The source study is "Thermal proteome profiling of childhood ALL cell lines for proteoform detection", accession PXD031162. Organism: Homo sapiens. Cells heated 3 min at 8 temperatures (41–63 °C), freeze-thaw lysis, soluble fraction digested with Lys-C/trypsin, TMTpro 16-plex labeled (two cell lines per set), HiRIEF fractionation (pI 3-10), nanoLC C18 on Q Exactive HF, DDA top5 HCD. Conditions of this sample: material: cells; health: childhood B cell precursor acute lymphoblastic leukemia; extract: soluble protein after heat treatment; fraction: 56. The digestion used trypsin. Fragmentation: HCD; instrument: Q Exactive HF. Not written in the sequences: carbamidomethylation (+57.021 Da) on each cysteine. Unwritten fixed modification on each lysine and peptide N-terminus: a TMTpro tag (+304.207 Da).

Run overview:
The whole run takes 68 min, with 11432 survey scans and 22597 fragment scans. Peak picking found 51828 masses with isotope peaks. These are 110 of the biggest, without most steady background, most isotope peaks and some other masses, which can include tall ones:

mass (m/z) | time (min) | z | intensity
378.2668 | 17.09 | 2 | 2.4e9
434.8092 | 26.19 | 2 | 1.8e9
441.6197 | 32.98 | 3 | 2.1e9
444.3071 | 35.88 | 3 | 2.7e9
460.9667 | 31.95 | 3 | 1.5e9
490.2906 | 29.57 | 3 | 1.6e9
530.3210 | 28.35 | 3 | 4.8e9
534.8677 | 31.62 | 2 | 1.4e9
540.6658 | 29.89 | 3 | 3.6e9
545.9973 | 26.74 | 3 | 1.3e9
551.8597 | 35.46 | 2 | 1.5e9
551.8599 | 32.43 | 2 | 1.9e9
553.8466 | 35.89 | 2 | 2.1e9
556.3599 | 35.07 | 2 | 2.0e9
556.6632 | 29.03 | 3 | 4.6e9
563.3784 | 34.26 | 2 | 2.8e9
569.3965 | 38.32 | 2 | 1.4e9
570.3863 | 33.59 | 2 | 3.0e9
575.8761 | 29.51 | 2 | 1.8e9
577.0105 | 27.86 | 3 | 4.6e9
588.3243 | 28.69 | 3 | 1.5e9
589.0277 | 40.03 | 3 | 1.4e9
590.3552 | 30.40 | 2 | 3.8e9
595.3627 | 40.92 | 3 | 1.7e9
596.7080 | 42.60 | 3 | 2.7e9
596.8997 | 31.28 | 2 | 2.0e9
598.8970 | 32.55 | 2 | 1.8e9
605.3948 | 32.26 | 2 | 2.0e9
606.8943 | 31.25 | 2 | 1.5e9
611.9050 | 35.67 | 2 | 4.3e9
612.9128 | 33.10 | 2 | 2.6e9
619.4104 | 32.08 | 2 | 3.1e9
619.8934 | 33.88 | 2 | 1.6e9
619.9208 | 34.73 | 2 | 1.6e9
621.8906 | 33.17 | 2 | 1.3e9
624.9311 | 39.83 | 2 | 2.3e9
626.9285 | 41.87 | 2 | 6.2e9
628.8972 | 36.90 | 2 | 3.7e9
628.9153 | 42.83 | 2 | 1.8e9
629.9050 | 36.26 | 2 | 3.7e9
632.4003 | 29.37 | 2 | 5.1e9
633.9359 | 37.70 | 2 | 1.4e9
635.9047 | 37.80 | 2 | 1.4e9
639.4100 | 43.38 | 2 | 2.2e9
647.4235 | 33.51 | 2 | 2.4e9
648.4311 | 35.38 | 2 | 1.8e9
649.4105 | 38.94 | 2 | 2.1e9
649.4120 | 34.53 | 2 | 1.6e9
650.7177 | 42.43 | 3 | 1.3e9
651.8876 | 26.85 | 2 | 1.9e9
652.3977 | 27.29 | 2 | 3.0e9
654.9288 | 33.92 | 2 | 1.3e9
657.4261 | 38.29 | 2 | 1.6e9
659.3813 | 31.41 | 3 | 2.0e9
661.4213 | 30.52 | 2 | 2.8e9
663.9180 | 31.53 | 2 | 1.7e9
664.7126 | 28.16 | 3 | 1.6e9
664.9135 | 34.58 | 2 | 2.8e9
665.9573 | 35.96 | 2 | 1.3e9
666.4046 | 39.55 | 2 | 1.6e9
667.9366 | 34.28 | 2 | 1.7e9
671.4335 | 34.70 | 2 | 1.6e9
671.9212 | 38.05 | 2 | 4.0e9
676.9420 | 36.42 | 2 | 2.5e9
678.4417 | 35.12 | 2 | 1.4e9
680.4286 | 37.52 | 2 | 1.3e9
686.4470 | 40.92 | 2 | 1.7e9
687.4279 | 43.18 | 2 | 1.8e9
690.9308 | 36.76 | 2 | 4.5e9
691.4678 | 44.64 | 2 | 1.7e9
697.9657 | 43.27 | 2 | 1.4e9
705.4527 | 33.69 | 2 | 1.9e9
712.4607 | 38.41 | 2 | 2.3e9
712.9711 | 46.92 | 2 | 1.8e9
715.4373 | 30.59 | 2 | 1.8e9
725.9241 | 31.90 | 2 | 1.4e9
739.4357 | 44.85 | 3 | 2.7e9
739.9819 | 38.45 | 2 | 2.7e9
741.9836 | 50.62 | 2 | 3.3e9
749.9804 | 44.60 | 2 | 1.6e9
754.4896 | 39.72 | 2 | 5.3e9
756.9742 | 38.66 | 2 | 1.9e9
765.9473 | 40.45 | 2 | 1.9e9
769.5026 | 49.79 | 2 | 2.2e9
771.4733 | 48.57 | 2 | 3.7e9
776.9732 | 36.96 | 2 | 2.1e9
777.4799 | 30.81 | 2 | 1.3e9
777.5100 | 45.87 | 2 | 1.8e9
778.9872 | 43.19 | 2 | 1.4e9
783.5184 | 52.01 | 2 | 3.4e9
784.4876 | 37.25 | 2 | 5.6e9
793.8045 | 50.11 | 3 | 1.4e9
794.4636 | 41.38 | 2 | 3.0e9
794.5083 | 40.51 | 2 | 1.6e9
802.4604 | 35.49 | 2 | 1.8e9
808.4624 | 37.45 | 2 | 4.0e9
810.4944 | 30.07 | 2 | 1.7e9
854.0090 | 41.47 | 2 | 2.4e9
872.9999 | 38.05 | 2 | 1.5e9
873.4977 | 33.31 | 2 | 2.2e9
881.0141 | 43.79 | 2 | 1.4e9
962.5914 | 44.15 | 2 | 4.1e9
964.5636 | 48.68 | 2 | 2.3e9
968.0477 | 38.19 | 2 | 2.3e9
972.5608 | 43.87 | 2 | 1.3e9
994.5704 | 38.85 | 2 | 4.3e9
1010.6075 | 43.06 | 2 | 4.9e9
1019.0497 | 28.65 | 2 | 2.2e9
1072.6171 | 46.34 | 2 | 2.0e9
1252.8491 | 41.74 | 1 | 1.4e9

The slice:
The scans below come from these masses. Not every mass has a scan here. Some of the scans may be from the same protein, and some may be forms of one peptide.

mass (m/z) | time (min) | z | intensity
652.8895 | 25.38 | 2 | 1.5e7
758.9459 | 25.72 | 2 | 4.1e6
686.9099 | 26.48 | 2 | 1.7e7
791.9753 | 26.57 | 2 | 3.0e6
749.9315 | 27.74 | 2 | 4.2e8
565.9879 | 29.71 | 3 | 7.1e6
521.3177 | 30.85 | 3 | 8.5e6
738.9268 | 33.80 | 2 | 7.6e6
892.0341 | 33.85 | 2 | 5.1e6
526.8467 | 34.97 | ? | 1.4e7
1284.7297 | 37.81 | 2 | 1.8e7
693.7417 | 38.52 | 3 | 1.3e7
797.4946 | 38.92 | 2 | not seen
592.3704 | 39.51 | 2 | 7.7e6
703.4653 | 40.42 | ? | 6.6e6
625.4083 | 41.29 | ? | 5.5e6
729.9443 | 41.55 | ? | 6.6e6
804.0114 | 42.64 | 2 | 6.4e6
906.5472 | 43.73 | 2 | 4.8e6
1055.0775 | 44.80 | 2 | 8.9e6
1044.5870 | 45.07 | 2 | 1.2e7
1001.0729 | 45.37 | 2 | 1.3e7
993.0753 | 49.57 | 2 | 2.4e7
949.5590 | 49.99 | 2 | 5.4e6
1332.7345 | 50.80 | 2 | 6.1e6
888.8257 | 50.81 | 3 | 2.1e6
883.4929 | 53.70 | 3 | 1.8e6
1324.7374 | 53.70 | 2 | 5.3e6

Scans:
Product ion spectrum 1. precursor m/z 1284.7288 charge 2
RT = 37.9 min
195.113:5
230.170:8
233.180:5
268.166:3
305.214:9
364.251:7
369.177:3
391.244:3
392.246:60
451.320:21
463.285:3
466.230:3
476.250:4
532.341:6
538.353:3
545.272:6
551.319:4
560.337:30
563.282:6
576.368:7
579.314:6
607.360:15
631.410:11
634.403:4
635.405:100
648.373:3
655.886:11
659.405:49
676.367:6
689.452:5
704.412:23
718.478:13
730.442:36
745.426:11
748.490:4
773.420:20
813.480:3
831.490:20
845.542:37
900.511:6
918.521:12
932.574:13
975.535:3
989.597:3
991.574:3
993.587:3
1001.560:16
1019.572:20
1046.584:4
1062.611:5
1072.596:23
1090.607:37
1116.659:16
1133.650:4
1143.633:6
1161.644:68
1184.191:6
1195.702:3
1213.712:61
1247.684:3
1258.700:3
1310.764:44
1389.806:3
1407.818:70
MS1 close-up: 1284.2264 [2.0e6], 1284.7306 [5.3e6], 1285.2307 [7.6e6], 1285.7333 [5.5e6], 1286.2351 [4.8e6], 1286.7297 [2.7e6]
Labelled peaks: [(451.320, "y1"), (538.353, "y2"), (635.405, "y3"), (748.490, "y4"), (845.542, "y5"), (932.574, "y6"), (1116.659, "y8"), (1213.712, "y9"), (1310.764, "y10"), (655.886, "y10^2"), (1407.818, "y11"), (704.412, "y11^2"), (392.246, "b1"), (560.337, "b3"), (659.405, "b4"), (730.442, "b5"), (831.490, "b6"), (918.521, "b7"), (1019.572, "b8"), (1090.607, "b9"), (1161.644, "b10"), (1258.700, "b11"), (1195.702, "y9-H2O"), (1389.806, "y11-H2O"), (813.480, "b6-H2O"), (900.511, "b7-H2O"), (1001.560, "b8-H2O"), (1072.596, "b9-H2O"), (1143.633, "b10-H2O"), (364.251, "a1"), (532.341, "a3"), (631.410, "a4"), (991.574, "a8"), (1062.611, "a9"), (1133.650, "a10"), (195.113, "internal-PP"), (268.166, "internal-PAV"), (369.177, "internal-PPSS"), (466.230, "internal-PPPSS"), (476.250, "internal-PPPPS"), (563.282, "internal-PPPPSS"), (579.314, "internal-PPSSPL"), (305.214, "whole tag")]
Hits:
1. SPAVATSTAAPPPPSSPLPSK [99%]
Source protein: Ubiquitin-associated protein 2-like (UBAP2L, Q14157)

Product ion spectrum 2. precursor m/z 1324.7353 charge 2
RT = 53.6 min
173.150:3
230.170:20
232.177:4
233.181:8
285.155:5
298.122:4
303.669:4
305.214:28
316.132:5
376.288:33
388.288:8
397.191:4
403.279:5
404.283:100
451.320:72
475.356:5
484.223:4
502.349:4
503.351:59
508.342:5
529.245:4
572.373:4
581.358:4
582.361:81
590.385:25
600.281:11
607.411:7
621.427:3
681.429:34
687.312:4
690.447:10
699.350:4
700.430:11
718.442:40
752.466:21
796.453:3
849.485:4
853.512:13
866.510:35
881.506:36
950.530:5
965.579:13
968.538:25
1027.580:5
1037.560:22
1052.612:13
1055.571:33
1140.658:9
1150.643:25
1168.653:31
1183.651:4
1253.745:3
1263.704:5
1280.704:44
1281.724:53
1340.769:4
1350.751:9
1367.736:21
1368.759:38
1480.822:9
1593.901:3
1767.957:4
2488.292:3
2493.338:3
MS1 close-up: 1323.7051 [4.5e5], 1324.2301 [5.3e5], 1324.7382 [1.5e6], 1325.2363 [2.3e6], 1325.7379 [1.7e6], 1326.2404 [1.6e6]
Labelled peaks: [(451.320, "y1"), (582.361, "y2"), (681.429, "y3"), (752.466, "y4"), (866.510, "y5"), (965.579, "y6"), (1052.612, "y7"), (1183.651, "y8"), (1280.704, "y9"), (1367.736, "y10"), (1480.822, "y11"), (1593.901, "y12"), (1767.957, "y14"), (404.283, "b1"), (503.351, "b2"), (590.385, "b3"), (718.442, "b4"), (881.506, "b5"), (968.538, "b6"), (1055.571, "b7"), (1168.653, "b8"), (1368.759, "b10"), (849.485, "y5-NH3"), (572.373, "b3-H2O"), (700.430, "b4-H2O"), (950.530, "b6-H2O"), (1037.560, "b7-H2O"), (1150.643, "b8-H2O"), (1350.751, "b10-H2O"), (376.288, "a1"), (475.356, "a2"), (690.447, "a4"), (853.512, "a5"), (1027.580, "a7"), (1140.658, "a8"), (1340.769, "a10"), (285.155, "internal-VNA"), (298.122, "internal-SPM-H2O"), (316.132, "internal-SPM"), (529.245, "internal-PMSVN"), (600.281, "internal-PMSVNA"), (305.214, "whole tag")]
Hits:
1. VVSQYSSLLSPMSVNAVMK [99%]
Source protein: T-complex protein 1 subunit delta (CCT4, P50991)

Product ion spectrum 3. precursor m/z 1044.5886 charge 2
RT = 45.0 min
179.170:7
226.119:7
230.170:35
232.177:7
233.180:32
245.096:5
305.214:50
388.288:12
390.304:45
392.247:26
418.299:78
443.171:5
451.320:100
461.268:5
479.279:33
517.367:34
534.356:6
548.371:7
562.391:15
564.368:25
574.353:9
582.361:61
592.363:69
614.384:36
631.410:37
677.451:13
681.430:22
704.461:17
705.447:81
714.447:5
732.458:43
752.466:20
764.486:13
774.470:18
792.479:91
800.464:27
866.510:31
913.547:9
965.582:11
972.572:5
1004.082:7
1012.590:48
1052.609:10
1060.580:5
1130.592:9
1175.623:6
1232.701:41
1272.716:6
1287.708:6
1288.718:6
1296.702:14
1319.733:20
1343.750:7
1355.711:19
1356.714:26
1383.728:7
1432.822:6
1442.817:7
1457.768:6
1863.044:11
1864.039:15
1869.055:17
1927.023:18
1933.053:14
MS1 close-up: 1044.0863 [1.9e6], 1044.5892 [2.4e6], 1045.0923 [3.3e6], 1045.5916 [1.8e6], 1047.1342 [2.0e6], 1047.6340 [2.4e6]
Relative to scan 2, the neutral mass is about 560.29 Da lighter. The peaks in common include that scan's y1, y2, y3, y4, y5, y6 and y7.
Labelled peaks: [(451.320, "y1"), (582.361, "y2"), (681.430, "y3"), (752.466, "y4"), (866.510, "y5"), (965.582, "y6"), (1052.609, "y7"), (1296.702, "y9"), (1383.728, "y10"), (392.247, "b1"), (479.279, "b2"), (592.363, "b3"), (705.447, "b4"), (792.479, "b5"), (1232.701, "y9-CH4SO"), (1319.733, "y10-CH4SO"), (1432.822, "y11-CH4SO"), (461.268, "b2-H2O"), (574.353, "b3-H2O"), (774.470, "b5-H2O"), (972.572, "b7-CH4SO"), (1272.716, "b10-CH4SO"), (1343.750, "b11-CH4SO"), (1442.817, "b12-CH4SO"), (564.368, "a3"), (677.451, "a4"), (764.486, "a5"), (1012.590, "precursor-CH4SO^2"), (245.096, "internal-PM(ox)"), (305.214, "whole tag")]
Hits:
1. SSLLSPM(ox)SVNAVMK [99%]
Source protein: T-complex protein 1 subunit delta (CCT4, P50991)

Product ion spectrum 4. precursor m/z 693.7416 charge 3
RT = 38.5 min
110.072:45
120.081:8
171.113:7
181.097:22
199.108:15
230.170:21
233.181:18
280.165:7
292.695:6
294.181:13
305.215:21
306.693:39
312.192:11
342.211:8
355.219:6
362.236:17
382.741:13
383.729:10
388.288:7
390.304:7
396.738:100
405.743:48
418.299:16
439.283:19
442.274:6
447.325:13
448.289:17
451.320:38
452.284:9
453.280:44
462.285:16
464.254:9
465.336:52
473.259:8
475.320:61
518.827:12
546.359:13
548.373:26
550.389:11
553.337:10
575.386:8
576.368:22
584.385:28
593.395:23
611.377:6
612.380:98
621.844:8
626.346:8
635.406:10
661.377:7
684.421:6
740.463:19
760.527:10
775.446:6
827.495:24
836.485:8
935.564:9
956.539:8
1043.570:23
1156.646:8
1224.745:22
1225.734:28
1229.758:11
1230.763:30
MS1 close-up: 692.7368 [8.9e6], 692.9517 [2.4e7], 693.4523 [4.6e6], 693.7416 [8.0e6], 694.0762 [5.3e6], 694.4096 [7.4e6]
Labelled peaks: no ion series assigned
Hits: none found

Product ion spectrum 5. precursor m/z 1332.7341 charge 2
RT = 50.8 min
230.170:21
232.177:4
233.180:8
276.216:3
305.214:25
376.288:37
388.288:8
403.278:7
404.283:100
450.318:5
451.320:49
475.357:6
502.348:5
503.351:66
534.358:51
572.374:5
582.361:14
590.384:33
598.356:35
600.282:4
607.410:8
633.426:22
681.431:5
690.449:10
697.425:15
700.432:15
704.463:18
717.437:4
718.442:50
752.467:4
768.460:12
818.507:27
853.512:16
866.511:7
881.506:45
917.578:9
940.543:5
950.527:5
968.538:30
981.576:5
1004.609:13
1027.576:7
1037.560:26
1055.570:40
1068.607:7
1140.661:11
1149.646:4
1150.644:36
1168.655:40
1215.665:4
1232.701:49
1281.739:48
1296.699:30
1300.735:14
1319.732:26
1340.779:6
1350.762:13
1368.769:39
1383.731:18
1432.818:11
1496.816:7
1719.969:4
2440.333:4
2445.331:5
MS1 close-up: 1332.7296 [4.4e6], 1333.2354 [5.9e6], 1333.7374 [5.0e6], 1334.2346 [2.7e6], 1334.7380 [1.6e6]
Against scan 2, this peptide measures about 16.00 Da heavier. Shared peaks include that scan's b3, b4, b5, b6, b7, b8, b10 and y1. Moved by the same mass: that scan's y2 to 598.356, y3 to 697.425, y4 to 768.460, y6 to 981.576, y7 to 1068.607.
Labelled peaks: [(451.320, "y1"), (598.356, "y2"), (697.425, "y3"), (768.460, "y4"), (981.576, "y6"), (1068.607, "y7"), (1296.699, "y9"), (1383.731, "y10"), (1496.816, "y11"), (404.283, "b1"), (503.351, "b2"), (590.384, "b3"), (718.442, "b4"), (881.506, "b5"), (968.538, "b6"), (1055.570, "b7"), (1168.655, "b8"), (1281.739, "b9"), (1368.769, "b10"), (534.358, "y2-CH4SO"), (633.426, "y3-CH4SO"), (704.463, "y4-CH4SO"), (818.507, "y5-CH4SO"), (917.578, "y6-CH4SO"), (1004.609, "y7-CH4SO"), (1232.701, "y9-CH4SO"), (1319.732, "y10-CH4SO"), (1432.818, "y11-CH4SO"), (1719.969, "y14-CH4SO"), (572.374, "b3-H2O"), (700.432, "b4-H2O"), (950.527, "b6-H2O"), (1037.560, "b7-H2O"), (1150.644, "b8-H2O"), (1350.762, "b10-H2O"), (376.288, "a1"), (475.357, "a2"), (690.449, "a4"), (853.512, "a5"), (940.543, "a6"), (1027.576, "a7"), (1140.661, "a8"), (1340.779, "a10"), (1300.735, "precursor-CH4SO^2"), (600.282, "internal-PMSVNA"), (305.214, "whole tag")]
Hits:
1. VVSQYSSLLSPMSVNAVM(ox)K [98%]
Source protein: T-complex protein 1 subunit delta (CCT4, P50991)

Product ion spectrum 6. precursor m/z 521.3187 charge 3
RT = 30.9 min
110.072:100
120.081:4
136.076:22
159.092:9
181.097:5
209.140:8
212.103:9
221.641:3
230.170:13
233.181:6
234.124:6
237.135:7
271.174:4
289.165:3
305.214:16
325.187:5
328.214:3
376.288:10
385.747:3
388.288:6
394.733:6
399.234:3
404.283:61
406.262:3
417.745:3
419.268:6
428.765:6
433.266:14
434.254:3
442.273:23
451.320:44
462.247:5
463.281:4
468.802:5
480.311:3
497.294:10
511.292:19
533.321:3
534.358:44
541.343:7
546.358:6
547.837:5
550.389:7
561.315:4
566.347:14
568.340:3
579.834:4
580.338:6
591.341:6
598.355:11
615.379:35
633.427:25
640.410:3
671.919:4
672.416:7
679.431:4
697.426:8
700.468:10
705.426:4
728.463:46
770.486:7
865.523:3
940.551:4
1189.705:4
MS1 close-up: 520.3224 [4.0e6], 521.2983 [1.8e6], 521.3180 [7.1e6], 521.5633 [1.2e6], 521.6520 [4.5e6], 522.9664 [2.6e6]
Labelled peaks: [(451.320, "y1"), (598.355, "y2"), (697.426, "y3"), (417.745, "y4^2"), (579.834, "y7^2"), (404.283, "b1"), (615.379, "b3"), (728.463, "b4"), (865.523, "b5"), (433.266, "b5^2"), (534.358, "y2-CH4SO"), (633.427, "y3-CH4SO"), (770.486, "y4-CH4SO"), (385.747, "y4-CH4SO^2"), (547.837, "y7-CH4SO^2"), (376.288, "a1"), (700.468, "a4"), (209.140, "internal-HV-CO"), (212.103, "internal-PN"), (237.135, "internal-HV"), (325.187, "internal-PNL"), (462.247, "internal-PNLH"), (561.315, "internal-PNLHV"), (110.072, "imm(H)"), (305.214, "whole tag"), (580.338, "y7^2 13C")]
Hits:
1. VPNLHVM(ox)K [99%]
Source protein: Putative ribosomal protein eS10-like (RPS10P5, Q9NQ39) (or a close relative)

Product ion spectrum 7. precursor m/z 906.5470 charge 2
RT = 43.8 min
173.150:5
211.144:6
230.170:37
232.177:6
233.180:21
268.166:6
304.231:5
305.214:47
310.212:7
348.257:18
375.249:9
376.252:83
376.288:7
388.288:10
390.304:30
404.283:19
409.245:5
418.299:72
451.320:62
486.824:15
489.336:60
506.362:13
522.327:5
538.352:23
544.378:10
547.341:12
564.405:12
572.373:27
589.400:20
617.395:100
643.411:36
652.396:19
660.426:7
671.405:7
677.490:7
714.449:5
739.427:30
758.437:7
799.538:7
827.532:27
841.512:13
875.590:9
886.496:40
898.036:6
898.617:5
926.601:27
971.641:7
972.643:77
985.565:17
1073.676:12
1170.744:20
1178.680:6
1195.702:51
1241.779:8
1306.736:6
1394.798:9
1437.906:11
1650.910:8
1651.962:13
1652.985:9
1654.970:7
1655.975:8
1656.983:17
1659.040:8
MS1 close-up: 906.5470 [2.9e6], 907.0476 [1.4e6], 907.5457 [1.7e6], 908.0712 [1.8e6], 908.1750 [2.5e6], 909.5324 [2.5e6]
Labelled peaks: [(451.320, "y1"), (538.352, "y2"), (652.396, "y3"), (739.427, "y4"), (886.496, "y5"), (985.565, "y6"), (1195.702, "y8"), (1394.798, "y10"), (418.299, "b1"), (489.336, "b2"), (617.395, "b3"), (714.449, "b4"), (827.532, "b5"), (926.601, "b6"), (1073.676, "b7"), (1178.680, "y8-NH3"), (1306.736, "y9-NH3"), (390.304, "a1"), (589.400, "a3"), (799.538, "a5"), (898.036, "precursor-NH3^2"), (211.144, "internal-PL"), (310.212, "internal-PLV"), (305.214, "whole tag")]
Hits:
1. LAQPLVFSNSK [99%]
Source protein: Ubiquitin-associated protein 2-like (UBAP2L, Q14157)

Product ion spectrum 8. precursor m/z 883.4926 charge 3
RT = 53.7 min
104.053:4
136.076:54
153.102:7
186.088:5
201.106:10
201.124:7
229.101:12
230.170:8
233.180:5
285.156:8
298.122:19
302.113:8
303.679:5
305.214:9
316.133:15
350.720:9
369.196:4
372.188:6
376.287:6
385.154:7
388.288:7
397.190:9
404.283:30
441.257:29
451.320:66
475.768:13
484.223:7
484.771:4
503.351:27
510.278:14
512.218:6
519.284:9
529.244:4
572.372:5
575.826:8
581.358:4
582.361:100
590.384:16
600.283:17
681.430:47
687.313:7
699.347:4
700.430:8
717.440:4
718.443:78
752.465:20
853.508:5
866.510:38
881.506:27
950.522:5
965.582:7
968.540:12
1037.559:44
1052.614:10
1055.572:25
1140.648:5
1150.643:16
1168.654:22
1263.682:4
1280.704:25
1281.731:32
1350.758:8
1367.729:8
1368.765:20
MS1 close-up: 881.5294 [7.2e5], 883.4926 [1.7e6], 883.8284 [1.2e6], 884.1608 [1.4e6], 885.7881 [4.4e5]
Same neutral mass as scan 2, in a different charge state and at about the same time. The peaks in common include that scan's y2, y3, y4, y5, y6, y7, y9 and y10.
Labelled peaks: [(451.320, "y1"), (582.361, "y2"), (681.430, "y3"), (752.465, "y4"), (866.510, "y5"), (965.582, "y6"), (1052.614, "y7"), (1280.704, "y9"), (1367.729, "y10"), (404.283, "b1"), (503.351, "b2"), (590.384, "b3"), (718.443, "b4"), (881.506, "b5"), (968.540, "b6"), (1055.572, "b7"), (1168.654, "b8"), (1281.731, "b9"), (1368.765, "b10"), (1263.682, "y9-NH3"), (572.372, "b3-H2O"), (700.430, "b4-H2O"), (950.522, "b6-H2O"), (1037.559, "b7-H2O"), (1150.643, "b8-H2O"), (1350.758, "b10-H2O"), (376.287, "a1"), (853.508, "a5"), (186.088, "internal-NA"), (201.106, "internal-PM-CO"), (201.124, "internal-SL"), (229.101, "internal-PM"), (285.156, "internal-VNA"), (298.122, "internal-SPM-H2O"), (316.133, "internal-SPM"), (372.188, "internal-SVNA"), (529.244, "internal-PMSVN"), (600.283, "internal-PMSVNA"), (104.053, "imm(M)"), (136.076, "imm(Y)"), (305.214, "whole tag")]
Hits:
1. VVSQYSSLLSPMSVNAVMK [99%]
Source protein: T-complex protein 1 subunit delta (CCT4, P50991)

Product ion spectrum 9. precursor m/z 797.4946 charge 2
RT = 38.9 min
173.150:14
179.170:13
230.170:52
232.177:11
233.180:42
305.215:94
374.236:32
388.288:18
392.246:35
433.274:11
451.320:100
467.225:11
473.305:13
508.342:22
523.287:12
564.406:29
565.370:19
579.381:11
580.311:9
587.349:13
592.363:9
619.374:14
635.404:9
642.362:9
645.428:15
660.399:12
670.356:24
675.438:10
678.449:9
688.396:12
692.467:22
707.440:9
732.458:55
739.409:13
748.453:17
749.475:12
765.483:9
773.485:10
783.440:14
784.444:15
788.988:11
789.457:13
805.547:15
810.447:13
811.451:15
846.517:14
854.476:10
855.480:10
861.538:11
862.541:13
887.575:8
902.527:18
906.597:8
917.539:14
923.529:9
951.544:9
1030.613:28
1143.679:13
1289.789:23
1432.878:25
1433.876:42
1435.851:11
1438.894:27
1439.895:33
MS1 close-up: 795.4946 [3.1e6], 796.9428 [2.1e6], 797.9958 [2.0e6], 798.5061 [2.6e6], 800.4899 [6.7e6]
Labelled peaks: [(451.320, "y1"), (635.404, "y3"), (732.458, "y4"), (392.246, "b1"), (592.363, "b3"), (748.453, "b5"), (861.538, "b6"), (305.215, "whole tag"), (862.541, "b6 13C")]
Hits:
1. SSLVGLPPSK at M+1 [85%]
2. another sequence or form [15%]
Source protein: Histone-lysine N-methyltransferase 2D (KMT2D, O14686)

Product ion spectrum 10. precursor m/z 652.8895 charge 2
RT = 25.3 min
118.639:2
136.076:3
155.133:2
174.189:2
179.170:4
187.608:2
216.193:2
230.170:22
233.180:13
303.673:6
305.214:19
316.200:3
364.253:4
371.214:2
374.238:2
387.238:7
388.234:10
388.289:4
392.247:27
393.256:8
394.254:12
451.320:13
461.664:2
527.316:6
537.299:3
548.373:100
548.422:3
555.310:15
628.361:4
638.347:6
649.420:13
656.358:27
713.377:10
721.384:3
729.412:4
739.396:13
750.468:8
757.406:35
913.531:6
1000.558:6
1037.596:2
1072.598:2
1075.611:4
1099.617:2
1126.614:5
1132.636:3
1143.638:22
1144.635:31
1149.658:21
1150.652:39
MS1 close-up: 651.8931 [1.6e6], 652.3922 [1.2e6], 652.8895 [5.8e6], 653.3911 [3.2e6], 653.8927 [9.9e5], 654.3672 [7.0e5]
Labelled peaks: no ion series assigned
Hits: no confident match

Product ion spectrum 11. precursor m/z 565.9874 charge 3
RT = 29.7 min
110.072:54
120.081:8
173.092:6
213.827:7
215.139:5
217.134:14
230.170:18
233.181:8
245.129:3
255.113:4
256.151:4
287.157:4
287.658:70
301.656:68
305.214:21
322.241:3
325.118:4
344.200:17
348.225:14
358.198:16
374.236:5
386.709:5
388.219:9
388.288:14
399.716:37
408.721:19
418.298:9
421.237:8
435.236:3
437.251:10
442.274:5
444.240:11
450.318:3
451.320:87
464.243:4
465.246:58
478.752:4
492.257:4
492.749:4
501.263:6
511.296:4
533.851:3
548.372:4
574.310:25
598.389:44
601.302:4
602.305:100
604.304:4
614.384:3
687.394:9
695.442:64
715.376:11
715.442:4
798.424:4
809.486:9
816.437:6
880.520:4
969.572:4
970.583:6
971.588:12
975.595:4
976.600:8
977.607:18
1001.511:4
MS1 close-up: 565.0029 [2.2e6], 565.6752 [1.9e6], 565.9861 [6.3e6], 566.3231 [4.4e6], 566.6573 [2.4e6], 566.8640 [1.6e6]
Labelled peaks: [(451.320, "y1"), (598.389, "y2"), (695.442, "y3"), (348.225, "y3^2"), (809.486, "y4"), (880.520, "y5"), (465.246, "b1"), (602.305, "b2"), (301.656, "b2^2"), (358.198, "b3^2"), (816.437, "b4"), (408.721, "b4^2"), (444.240, "b5^2"), (1001.511, "b6"), (501.263, "b6^2"), (798.424, "b4-H2O"), (399.716, "b4-H2O^2"), (435.236, "b5-H2O^2"), (492.257, "b6-H2O^2"), (492.749, "b6-NH3^2"), (437.251, "a1"), (574.310, "a2"), (687.394, "a3"), (173.092, "internal-TA"), (215.139, "internal-IT"), (217.134, "internal-PF-CO"), (245.129, "internal-PF"), (110.072, "imm(H)"), (120.081, "imm(F)"), (305.214, "whole tag")]
Hits:
1. CHITANPFK [99%]
Source protein: Neutral alpha-glucosidase C (GANC, Q8TET4)

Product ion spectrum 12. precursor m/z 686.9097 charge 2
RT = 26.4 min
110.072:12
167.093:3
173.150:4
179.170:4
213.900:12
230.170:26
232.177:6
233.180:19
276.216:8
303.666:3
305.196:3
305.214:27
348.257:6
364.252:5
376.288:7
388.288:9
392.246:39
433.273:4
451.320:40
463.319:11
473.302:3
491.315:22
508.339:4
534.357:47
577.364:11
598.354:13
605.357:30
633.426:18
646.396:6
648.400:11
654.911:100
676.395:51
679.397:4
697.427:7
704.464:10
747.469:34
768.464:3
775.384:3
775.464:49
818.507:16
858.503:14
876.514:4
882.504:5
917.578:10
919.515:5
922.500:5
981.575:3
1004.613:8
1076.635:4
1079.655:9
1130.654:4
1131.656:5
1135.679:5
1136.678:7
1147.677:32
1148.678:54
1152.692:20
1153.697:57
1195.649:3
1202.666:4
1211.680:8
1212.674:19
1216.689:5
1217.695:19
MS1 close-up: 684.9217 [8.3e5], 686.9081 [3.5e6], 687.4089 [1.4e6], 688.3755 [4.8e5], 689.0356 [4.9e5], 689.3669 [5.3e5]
Compared with scan 5, this peptide measures about 1291.65 Da lighter. Recurring here: that scan's y1, y2, y3, y4 and y6.
Labelled peaks: [(451.320, "y1"), (598.354, "y2"), (697.427, "y3"), (768.464, "y4"), (882.504, "y5"), (981.575, "y6"), (392.246, "b1"), (491.315, "b2"), (605.357, "b3"), (676.395, "b4"), (775.464, "b5"), (922.500, "b6"), (534.357, "y2-CH4SO"), (633.426, "y3-CH4SO"), (704.464, "y4-CH4SO"), (818.507, "y5-CH4SO"), (917.578, "y6-CH4SO"), (473.302, "b2-H2O"), (858.503, "b6-CH4SO"), (364.252, "a1"), (463.319, "a2"), (577.364, "a3"), (648.400, "a4"), (747.469, "a5"), (654.911, "precursor-CH4SO^2"), (305.214, "whole tag")]
Hits:
1. SVNAVM(ox)K [99%]
Source protein: T-complex protein 1 subunit delta (CCT4, P50991)

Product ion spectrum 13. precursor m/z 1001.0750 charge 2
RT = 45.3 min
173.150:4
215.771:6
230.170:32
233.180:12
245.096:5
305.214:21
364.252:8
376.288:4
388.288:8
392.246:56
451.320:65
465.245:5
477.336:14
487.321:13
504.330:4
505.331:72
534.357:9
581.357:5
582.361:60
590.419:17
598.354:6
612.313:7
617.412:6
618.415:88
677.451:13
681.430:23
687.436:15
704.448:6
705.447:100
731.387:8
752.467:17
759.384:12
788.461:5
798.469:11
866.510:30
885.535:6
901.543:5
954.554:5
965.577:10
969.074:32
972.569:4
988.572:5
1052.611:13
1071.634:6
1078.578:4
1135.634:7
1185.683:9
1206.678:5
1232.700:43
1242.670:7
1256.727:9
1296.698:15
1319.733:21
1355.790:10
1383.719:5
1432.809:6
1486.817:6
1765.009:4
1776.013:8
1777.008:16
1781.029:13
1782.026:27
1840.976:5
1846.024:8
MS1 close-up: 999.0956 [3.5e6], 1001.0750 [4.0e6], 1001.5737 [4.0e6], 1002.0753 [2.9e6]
Compared with scan 3, the neutral mass is about 87.03 Da lighter. The peaks in common include that scan's y2, y3, y4, y5, y6, y7, y9 and y10. Shifted by that mass: scan 3's b3 to 505.331 (b2 here), b4 to 618.415 (b3 here), b5 to 705.447 (b4 here).
Labelled peaks: [(451.320, "y1"), (582.361, "y2"), (681.430, "y3"), (752.467, "y4"), (866.510, "y5"), (965.577, "y6"), (1052.611, "y7"), (1296.698, "y9"), (1383.719, "y10"), (392.246, "b1"), (505.331, "b2"), (618.415, "b3"), (705.447, "b4"), (1135.634, "b8"), (1232.700, "y9-CH4SO"), (1319.733, "y10-CH4SO"), (1432.809, "y11-CH4SO"), (487.321, "b2-H2O"), (687.436, "b4-H2O"), (885.535, "b6-CH4SO"), (972.569, "b7-CH4SO"), (1071.634, "b8-CH4SO"), (1185.683, "b9-CH4SO"), (1355.790, "b11-CH4SO"), (364.252, "a1"), (477.336, "a2"), (590.419, "a3"), (677.451, "a4"), (969.074, "precursor-CH4SO^2"), (245.096, "internal-PM(ox)"), (305.214, "whole tag")]
Hits:
1. SLLSPM(ox)SVNAVMK [98%]
Source protein: T-complex protein 1 subunit delta (CCT4, P50991)

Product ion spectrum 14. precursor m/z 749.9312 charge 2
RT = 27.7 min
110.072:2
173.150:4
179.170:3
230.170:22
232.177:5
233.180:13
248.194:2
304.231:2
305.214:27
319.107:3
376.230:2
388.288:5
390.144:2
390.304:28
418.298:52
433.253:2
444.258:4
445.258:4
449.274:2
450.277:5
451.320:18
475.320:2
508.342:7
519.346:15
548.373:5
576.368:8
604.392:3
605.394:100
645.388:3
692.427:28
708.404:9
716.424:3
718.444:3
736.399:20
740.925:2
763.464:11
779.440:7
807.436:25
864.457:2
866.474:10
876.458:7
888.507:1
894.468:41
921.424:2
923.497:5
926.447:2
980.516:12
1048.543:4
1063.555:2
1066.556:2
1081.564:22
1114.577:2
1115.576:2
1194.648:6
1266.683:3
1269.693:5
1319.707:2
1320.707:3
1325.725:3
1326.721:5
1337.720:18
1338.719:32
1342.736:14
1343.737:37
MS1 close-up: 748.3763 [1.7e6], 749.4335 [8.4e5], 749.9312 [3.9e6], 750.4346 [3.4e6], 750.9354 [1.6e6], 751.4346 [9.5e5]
Labelled peaks: [(451.320, "y1"), (508.342, "y2"), (605.394, "y3"), (692.427, "y4"), (763.464, "y5"), (923.497, "y6"), (980.516, "y7"), (1081.564, "y8"), (418.298, "b1"), (519.346, "b2"), (576.368, "b3"), (736.399, "b4"), (807.436, "b5"), (894.468, "b6"), (1048.543, "b8"), (1063.555, "y8-H2O"), (876.458, "b6-H2O"), (390.304, "a1"), (548.373, "a3"), (708.404, "a4"), (779.440, "a5"), (866.474, "a6"), (740.925, "precursor-H2O^2"), (319.107, "internal-TGC"), (390.144, "internal-TGCA"), (305.214, "whole tag")]
Hits:
1. ITGCASPGK [99%]
Source protein: T-complex protein 1 subunit delta (CCT4, P50991)

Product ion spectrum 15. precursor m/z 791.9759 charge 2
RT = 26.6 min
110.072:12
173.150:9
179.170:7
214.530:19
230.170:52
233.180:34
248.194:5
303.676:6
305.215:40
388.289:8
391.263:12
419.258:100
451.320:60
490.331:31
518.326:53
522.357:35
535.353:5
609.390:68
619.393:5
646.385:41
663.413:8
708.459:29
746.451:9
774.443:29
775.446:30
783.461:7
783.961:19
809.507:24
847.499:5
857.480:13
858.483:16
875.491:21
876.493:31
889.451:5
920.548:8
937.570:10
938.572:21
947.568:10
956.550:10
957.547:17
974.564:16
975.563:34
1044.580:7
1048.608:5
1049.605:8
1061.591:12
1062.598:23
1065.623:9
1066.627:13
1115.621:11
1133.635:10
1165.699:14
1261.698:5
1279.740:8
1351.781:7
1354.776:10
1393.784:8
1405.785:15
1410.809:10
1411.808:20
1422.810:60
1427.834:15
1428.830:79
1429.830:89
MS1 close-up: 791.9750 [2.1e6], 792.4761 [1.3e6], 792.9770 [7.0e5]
Labelled peaks: [(451.320, "y1"), (522.357, "y2"), (609.390, "y3"), (708.459, "y4"), (809.507, "y5"), (937.570, "y6"), (1065.623, "y7"), (419.258, "b1"), (518.326, "b2"), (646.385, "b3"), (774.443, "b4"), (875.491, "b5"), (974.564, "b6"), (1061.591, "b7"), (857.480, "b5-H2O"), (956.550, "b6-H2O"), (391.263, "a1"), (490.331, "a2"), (746.451, "a4"), (847.499, "a5"), (783.461, "precursor-NH3^2"), (305.215, "whole tag")]
Hits:
1. NVQQTVSAK [99%]
Source protein: Mediator of RNA polymerase II transcription subunit 6 (MED6, O75586)

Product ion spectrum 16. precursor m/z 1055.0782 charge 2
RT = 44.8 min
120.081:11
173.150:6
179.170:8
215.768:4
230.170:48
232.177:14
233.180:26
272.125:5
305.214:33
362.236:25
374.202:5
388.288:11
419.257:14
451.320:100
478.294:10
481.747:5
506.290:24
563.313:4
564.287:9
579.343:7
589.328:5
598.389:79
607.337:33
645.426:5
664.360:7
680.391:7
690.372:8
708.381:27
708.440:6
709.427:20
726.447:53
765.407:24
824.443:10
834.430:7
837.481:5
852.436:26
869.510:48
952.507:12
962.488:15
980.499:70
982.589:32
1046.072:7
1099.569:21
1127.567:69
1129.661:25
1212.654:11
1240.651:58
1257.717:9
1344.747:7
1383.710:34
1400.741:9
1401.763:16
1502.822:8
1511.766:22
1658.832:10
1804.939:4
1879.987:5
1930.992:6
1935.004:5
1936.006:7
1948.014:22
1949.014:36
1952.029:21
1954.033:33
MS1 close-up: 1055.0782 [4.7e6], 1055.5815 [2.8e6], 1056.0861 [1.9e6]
Labelled peaks: [(451.320, "y1"), (598.389, "y2"), (726.447, "y3"), (869.510, "y4"), (982.589, "y5"), (1129.661, "y6"), (1257.717, "y7"), (1344.747, "y8"), (1401.763, "y9"), (1502.822, "y10"), (362.236, "b1"), (419.257, "b2"), (506.290, "b3"), (607.337, "b4"), (708.381, "b5"), (765.407, "b6"), (852.436, "b7"), (980.499, "b8"), (1127.567, "b9"), (1240.651, "b10"), (1383.710, "b11"), (1511.766, "b12"), (1658.832, "b13"), (708.440, "y3-H2O"), (709.427, "y3-NH3"), (664.360, "y8-NH3^2"), (589.328, "b4-H2O"), (690.372, "b5-H2O"), (834.430, "b7-H2O"), (962.488, "b8-H2O"), (478.294, "a3"), (579.343, "a4"), (680.391, "a5"), (824.443, "a7"), (952.507, "a8"), (1099.569, "a9"), (1212.654, "a10"), (1046.072, "precursor-H2O^2"), (272.125, "internal-E(me)Q"), (120.081, "imm(F)"), (305.214, "whole tag")]
Hits:
1. GGSTTGSQFLE(me)QFK [90%]
Source protein: Ubiquitin-associated protein 2-like (UBAP2L, Q14157)

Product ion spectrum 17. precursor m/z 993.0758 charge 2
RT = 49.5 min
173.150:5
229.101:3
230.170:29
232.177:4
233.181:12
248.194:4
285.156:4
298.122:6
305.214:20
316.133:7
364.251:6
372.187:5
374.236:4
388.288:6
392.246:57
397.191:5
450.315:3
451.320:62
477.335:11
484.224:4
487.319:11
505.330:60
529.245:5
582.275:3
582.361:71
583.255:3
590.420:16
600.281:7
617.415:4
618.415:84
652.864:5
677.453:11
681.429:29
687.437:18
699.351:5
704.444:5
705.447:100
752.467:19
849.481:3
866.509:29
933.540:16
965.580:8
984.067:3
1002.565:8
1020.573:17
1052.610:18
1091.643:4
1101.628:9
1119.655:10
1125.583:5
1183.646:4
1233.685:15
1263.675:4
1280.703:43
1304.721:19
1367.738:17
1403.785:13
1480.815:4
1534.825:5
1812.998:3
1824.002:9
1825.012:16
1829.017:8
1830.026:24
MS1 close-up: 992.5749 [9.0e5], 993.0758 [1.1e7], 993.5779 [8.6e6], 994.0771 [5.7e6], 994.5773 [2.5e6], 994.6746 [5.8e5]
Against scan 13, this peptide measures about 16.00 Da lighter. Recurring here: that scan's b4, y1, y2, y3, y4, y5, y6 and y7. Shifted by that mass: scan 13's y9 to 1280.703, y10 to 1367.738.
Labelled peaks: [(451.320, "y1"), (582.361, "y2"), (681.429, "y3"), (752.467, "y4"), (866.509, "y5"), (965.580, "y6"), (1052.610, "y7"), (1183.646, "y8"), (1280.703, "y9"), (1367.738, "y10"), (1480.815, "y11"), (392.246, "b1"), (505.330, "b2"), (618.415, "b3"), (705.447, "b4"), (933.540, "b6"), (1020.573, "b7"), (1233.685, "b9"), (1304.721, "b10"), (1403.785, "b11"), (1534.825, "b12"), (849.481, "y5-NH3"), (1263.675, "y9-NH3"), (487.319, "b2-H2O"), (687.437, "b4-H2O"), (1002.565, "b7-H2O"), (1101.628, "b8-H2O"), (364.251, "a1"), (477.335, "a2"), (590.420, "a3"), (677.453, "a4"), (984.067, "precursor-H2O^2"), (229.101, "internal-PM"), (285.156, "internal-VNA"), (298.122, "internal-SPM-H2O"), (316.133, "internal-SPM"), (372.187, "internal-SVNA"), (529.245, "internal-PMSVN"), (600.281, "internal-PMSVNA"), (305.214, "whole tag")]
Hits:
1. SLLSPMSVNAVMK [99%]
Source protein: T-complex protein 1 subunit delta (CCT4, P50991)

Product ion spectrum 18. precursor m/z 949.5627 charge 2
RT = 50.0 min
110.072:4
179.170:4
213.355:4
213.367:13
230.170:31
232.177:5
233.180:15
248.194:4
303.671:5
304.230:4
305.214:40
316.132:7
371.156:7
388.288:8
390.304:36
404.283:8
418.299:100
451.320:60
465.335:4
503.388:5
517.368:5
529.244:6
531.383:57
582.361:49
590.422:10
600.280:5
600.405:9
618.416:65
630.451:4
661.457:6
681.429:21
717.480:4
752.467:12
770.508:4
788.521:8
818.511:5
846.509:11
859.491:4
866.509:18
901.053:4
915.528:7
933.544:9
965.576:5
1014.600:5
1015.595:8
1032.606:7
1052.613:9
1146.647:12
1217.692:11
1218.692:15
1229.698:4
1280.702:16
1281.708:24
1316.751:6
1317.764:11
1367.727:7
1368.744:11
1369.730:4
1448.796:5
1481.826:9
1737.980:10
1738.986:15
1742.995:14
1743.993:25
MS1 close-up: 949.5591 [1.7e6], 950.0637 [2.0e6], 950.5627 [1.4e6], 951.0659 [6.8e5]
Compared with scan 17, the neutral mass is about 87.03 Da lighter. Recurring here: that scan's y2, y3, y4, y5, y6, y7, y9 and y10. Shifted by that mass: scan 17's b2 to 418.299 (b1 here), b3 to 531.383 (b2 here), b4 to 618.416 (b3 here), b6 to 846.509 (b5 here), b7 to 933.544 (b6 here).
Labelled peaks: [(451.320, "y1"), (582.361, "y2"), (681.429, "y3"), (752.467, "y4"), (866.509, "y5"), (965.576, "y6"), (1052.613, "y7"), (1280.702, "y9"), (1367.727, "y10"), (418.299, "b1"), (531.383, "b2"), (618.416, "b3"), (846.509, "b5"), (933.544, "b6"), (1032.606, "b7"), (1146.647, "b8"), (1217.692, "b9"), (1316.751, "b10"), (600.405, "b3-H2O"), (915.528, "b6-H2O"), (1014.600, "b7-H2O"), (390.304, "a1"), (503.388, "a2"), (590.422, "a3"), (818.511, "a5"), (316.132, "internal-SPM"), (529.244, "internal-PMSVN"), (600.280, "internal-PMSVNA"), (305.214, "whole tag"), (1218.692, "b9 13C"), (1281.708, "y9 13C")]
Hits:
1. LLSPMSVNAVMK [99%]
Source protein: T-complex protein 1 subunit delta (CCT4, P50991)

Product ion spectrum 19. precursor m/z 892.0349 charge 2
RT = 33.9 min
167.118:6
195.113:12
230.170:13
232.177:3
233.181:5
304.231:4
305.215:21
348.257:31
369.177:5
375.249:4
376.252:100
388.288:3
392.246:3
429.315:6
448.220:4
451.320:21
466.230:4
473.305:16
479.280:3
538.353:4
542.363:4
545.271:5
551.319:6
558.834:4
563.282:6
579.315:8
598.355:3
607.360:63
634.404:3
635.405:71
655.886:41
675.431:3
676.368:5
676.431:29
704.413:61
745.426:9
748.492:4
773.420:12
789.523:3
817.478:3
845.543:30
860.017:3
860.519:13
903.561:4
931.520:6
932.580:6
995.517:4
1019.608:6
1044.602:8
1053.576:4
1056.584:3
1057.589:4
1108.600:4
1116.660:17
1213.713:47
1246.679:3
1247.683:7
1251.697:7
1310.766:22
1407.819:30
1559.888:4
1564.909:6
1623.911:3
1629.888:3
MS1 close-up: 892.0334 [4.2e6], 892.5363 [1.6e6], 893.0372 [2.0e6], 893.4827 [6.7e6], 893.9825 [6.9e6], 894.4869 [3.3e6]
Compared with scan 1, the neutral mass is about 785.39 Da lighter. The peaks in common include scan 1's y5, y6, y8, y9, y10, y10^2, y11 and y11^2. Moved by the same mass: scan 1's b10 to 376.252 (b1 here), b11 to 473.305 (b2 here).
Labelled peaks: [(451.320, "y1"), (538.353, "y2"), (635.405, "y3"), (748.492, "y4"), (845.543, "y5"), (932.580, "y6"), (1019.608, "y7"), (1116.660, "y8"), (558.834, "y8^2"), (1213.713, "y9"), (607.360, "y9^2"), (1310.766, "y10"), (655.886, "y10^2"), (1407.819, "y11"), (704.413, "y11^2"), (376.252, "b1"), (473.305, "b2"), (598.355, "y9-H2O^2"), (348.257, "a1"), (542.363, "a3"), (167.118, "internal-PP-CO"), (195.113, "internal-PP"), (369.177, "internal-PPSS"), (466.230, "internal-PPPSS"), (563.282, "internal-PPPPSS"), (579.315, "internal-PPSSPL"), (305.215, "whole tag")]
Hits:
1. APPPPSSPLPSK [99%]
Source protein: Ubiquitin-associated protein 2-like (UBAP2L, Q14157)

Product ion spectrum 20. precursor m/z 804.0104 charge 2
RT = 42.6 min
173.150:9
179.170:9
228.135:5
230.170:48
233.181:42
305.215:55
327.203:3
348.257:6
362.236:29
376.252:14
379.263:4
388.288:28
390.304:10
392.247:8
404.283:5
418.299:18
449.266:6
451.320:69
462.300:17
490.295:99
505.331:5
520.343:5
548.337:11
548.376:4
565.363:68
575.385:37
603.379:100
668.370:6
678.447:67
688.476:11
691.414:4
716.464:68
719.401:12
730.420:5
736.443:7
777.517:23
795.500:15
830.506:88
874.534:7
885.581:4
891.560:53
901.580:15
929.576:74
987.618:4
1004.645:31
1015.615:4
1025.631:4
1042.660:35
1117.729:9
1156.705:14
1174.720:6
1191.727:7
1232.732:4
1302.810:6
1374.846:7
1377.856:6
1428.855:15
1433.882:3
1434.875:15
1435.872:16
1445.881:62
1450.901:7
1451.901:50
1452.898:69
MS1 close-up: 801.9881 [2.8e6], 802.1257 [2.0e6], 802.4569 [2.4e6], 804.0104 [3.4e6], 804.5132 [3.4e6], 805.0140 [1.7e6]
Labelled peaks: [(451.320, "y1"), (565.363, "y2"), (678.447, "y3"), (777.517, "y4"), (891.560, "y5"), (1004.645, "y6"), (1117.729, "y7"), (362.236, "b1"), (490.295, "b2"), (603.379, "b3"), (716.464, "b4"), (830.506, "b5"), (929.576, "b6"), (1042.660, "b7"), (1156.705, "b8"), (548.337, "y2-NH3"), (874.534, "y5-NH3"), (987.618, "y6-NH3"), (1025.631, "b7-NH3"), (462.300, "a2"), (575.385, "a3"), (901.580, "a6"), (795.500, "precursor-NH3^2"), (228.135, "internal-IN"), (327.203, "internal-INV"), (305.215, "whole tag")]
Hits:
1. GQIINVLNK [99%]
Source protein: Intersectin-1 (ITSN1, Q15811)

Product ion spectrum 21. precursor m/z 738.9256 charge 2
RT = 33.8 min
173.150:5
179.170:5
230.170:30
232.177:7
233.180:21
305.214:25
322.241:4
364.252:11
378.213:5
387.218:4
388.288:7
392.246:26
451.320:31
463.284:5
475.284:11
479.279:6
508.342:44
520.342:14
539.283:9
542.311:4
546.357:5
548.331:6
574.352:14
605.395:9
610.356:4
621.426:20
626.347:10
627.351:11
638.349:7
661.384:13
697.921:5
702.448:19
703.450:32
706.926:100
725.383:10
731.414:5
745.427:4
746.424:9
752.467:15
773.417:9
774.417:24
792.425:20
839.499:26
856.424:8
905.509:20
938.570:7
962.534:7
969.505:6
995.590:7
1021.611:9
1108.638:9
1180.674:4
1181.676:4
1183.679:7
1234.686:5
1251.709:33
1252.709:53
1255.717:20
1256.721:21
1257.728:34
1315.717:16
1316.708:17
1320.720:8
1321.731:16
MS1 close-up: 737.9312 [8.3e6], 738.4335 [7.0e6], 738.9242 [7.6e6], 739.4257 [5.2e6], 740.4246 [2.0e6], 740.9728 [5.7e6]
Labelled peaks: [(451.320, "y1"), (508.342, "y2"), (621.426, "y3"), (752.467, "y4"), (839.499, "y5"), (938.570, "y6"), (392.246, "b1"), (539.283, "b2"), (638.349, "b3"), (725.383, "b4"), (856.424, "b5"), (969.505, "b6"), (1021.611, "y7-CH4SO"), (475.284, "b2-CH4SO"), (574.352, "b3-CH4SO"), (661.384, "b4-CH4SO"), (792.425, "b5-CH4SO"), (905.509, "b6-CH4SO"), (962.534, "b7-CH4SO"), (364.252, "a1"), (610.356, "a3"), (706.926, "precursor-CH4SO^2"), (305.214, "whole tag")]
Hits:
1. SM(ox)VSMLGK [99%]
Source protein: Ubiquitin-associated protein 2-like (UBAP2L, Q14157)

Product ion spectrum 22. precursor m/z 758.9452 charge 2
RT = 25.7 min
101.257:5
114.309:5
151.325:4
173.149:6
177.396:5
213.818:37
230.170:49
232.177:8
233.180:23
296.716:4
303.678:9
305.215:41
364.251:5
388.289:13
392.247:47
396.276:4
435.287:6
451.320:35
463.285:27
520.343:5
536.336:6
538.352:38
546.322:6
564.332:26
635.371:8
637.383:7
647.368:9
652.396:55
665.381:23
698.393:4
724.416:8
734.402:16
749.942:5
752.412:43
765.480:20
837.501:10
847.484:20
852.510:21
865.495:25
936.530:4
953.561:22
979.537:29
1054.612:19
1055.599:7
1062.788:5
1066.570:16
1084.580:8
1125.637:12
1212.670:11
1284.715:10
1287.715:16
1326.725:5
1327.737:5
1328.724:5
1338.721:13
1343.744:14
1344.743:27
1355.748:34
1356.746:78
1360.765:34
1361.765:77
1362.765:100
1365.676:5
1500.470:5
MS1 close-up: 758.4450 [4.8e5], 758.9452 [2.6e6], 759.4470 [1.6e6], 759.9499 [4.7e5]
Labelled peaks: [(451.320, "y1"), (538.352, "y2"), (652.396, "y3"), (765.480, "y4"), (852.510, "y5"), (953.561, "y6"), (1054.612, "y7"), (1125.637, "y8"), (392.247, "b1"), (463.285, "b2"), (564.332, "b3"), (665.381, "b4"), (752.412, "b5"), (865.495, "b6"), (979.537, "b7"), (1066.570, "b8"), (520.343, "y2-H2O"), (635.371, "y3-NH3"), (936.530, "y6-NH3"), (546.322, "b3-H2O"), (647.368, "b4-H2O"), (734.402, "b5-H2O"), (847.484, "b6-H2O"), (364.251, "a1"), (435.287, "a2"), (536.336, "a3"), (637.383, "a4"), (724.416, "a5"), (837.501, "a6"), (749.942, "precursor-H2O^2"), (305.215, "whole tag")]
Hits:
1. SATTSLNSK [99%]
Source protein: T-complex protein 1 subunit delta (CCT4, P50991)

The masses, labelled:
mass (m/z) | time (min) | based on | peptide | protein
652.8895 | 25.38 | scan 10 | unknown | -
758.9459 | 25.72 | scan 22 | SATTSLNSK | CCT4
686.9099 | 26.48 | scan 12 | SVNAVM(ox)K | CCT4
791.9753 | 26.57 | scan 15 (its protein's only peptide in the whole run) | NVQQTVSAK | MED6 (rests on one peptide)
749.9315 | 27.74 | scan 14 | ITGCASPGK | CCT4
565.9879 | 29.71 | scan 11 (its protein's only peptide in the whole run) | CHITANPFK | GANC (rests on one peptide)
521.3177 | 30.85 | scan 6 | VPNLHVM(ox)K | RPS10P5 (or a close relative)
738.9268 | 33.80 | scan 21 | SM(ox)VSMLGK | UBAP2L
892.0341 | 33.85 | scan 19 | APPPPSSPLPSK | UBAP2L
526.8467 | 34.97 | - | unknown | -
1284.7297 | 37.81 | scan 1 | SPAVATSTAAPPPPSSPLPSK | UBAP2L
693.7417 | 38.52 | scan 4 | unknown | -
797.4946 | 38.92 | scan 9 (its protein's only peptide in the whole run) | SSLVGLPPSK at M+1 | KMT2D (rests on one peptide)
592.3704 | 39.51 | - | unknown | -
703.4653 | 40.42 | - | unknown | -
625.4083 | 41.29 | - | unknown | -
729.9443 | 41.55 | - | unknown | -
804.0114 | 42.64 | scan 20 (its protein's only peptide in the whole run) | GQIINVLNK | ITSN1 (rests on one peptide)
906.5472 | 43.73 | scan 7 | LAQPLVFSNSK | UBAP2L
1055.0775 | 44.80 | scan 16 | GGSTTGSQFLE(me)QFK | UBAP2L
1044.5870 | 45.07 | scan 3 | SSLLSPM(ox)SVNAVMK | CCT4
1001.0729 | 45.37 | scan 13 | SLLSPM(ox)SVNAVMK | CCT4
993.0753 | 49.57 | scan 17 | SLLSPMSVNAVMK | CCT4
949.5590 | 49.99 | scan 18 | LLSPMSVNAVMK | CCT4
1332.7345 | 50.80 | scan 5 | VVSQYSSLLSPMSVNAVM(ox)K | CCT4
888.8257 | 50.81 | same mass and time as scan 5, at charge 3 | VVSQYSSLLSPMSVNAVM(ox)K | CCT4
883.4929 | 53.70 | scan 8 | VVSQYSSLLSPMSVNAVMK | CCT4
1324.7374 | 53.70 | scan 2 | VVSQYSSLLSPMSVNAVMK | CCT4

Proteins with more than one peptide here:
- Scans 1, 7, 16, 19 and 21: 5 peptides of Ubiquitin-associated protein 2-like (UBAP2L, Q14157). These scans cover residues 310-320, 337-344, 354-367 and 439-459 of its 1087 residues.
- Scans 2, 3, 5, 8, 12, 13, 14, 17, 18 and 22: 7 peptides of T-complex protein 1 subunit delta (CCT4, P50991). These scans cover residues 166-193 and 376-384 of its 539 residues.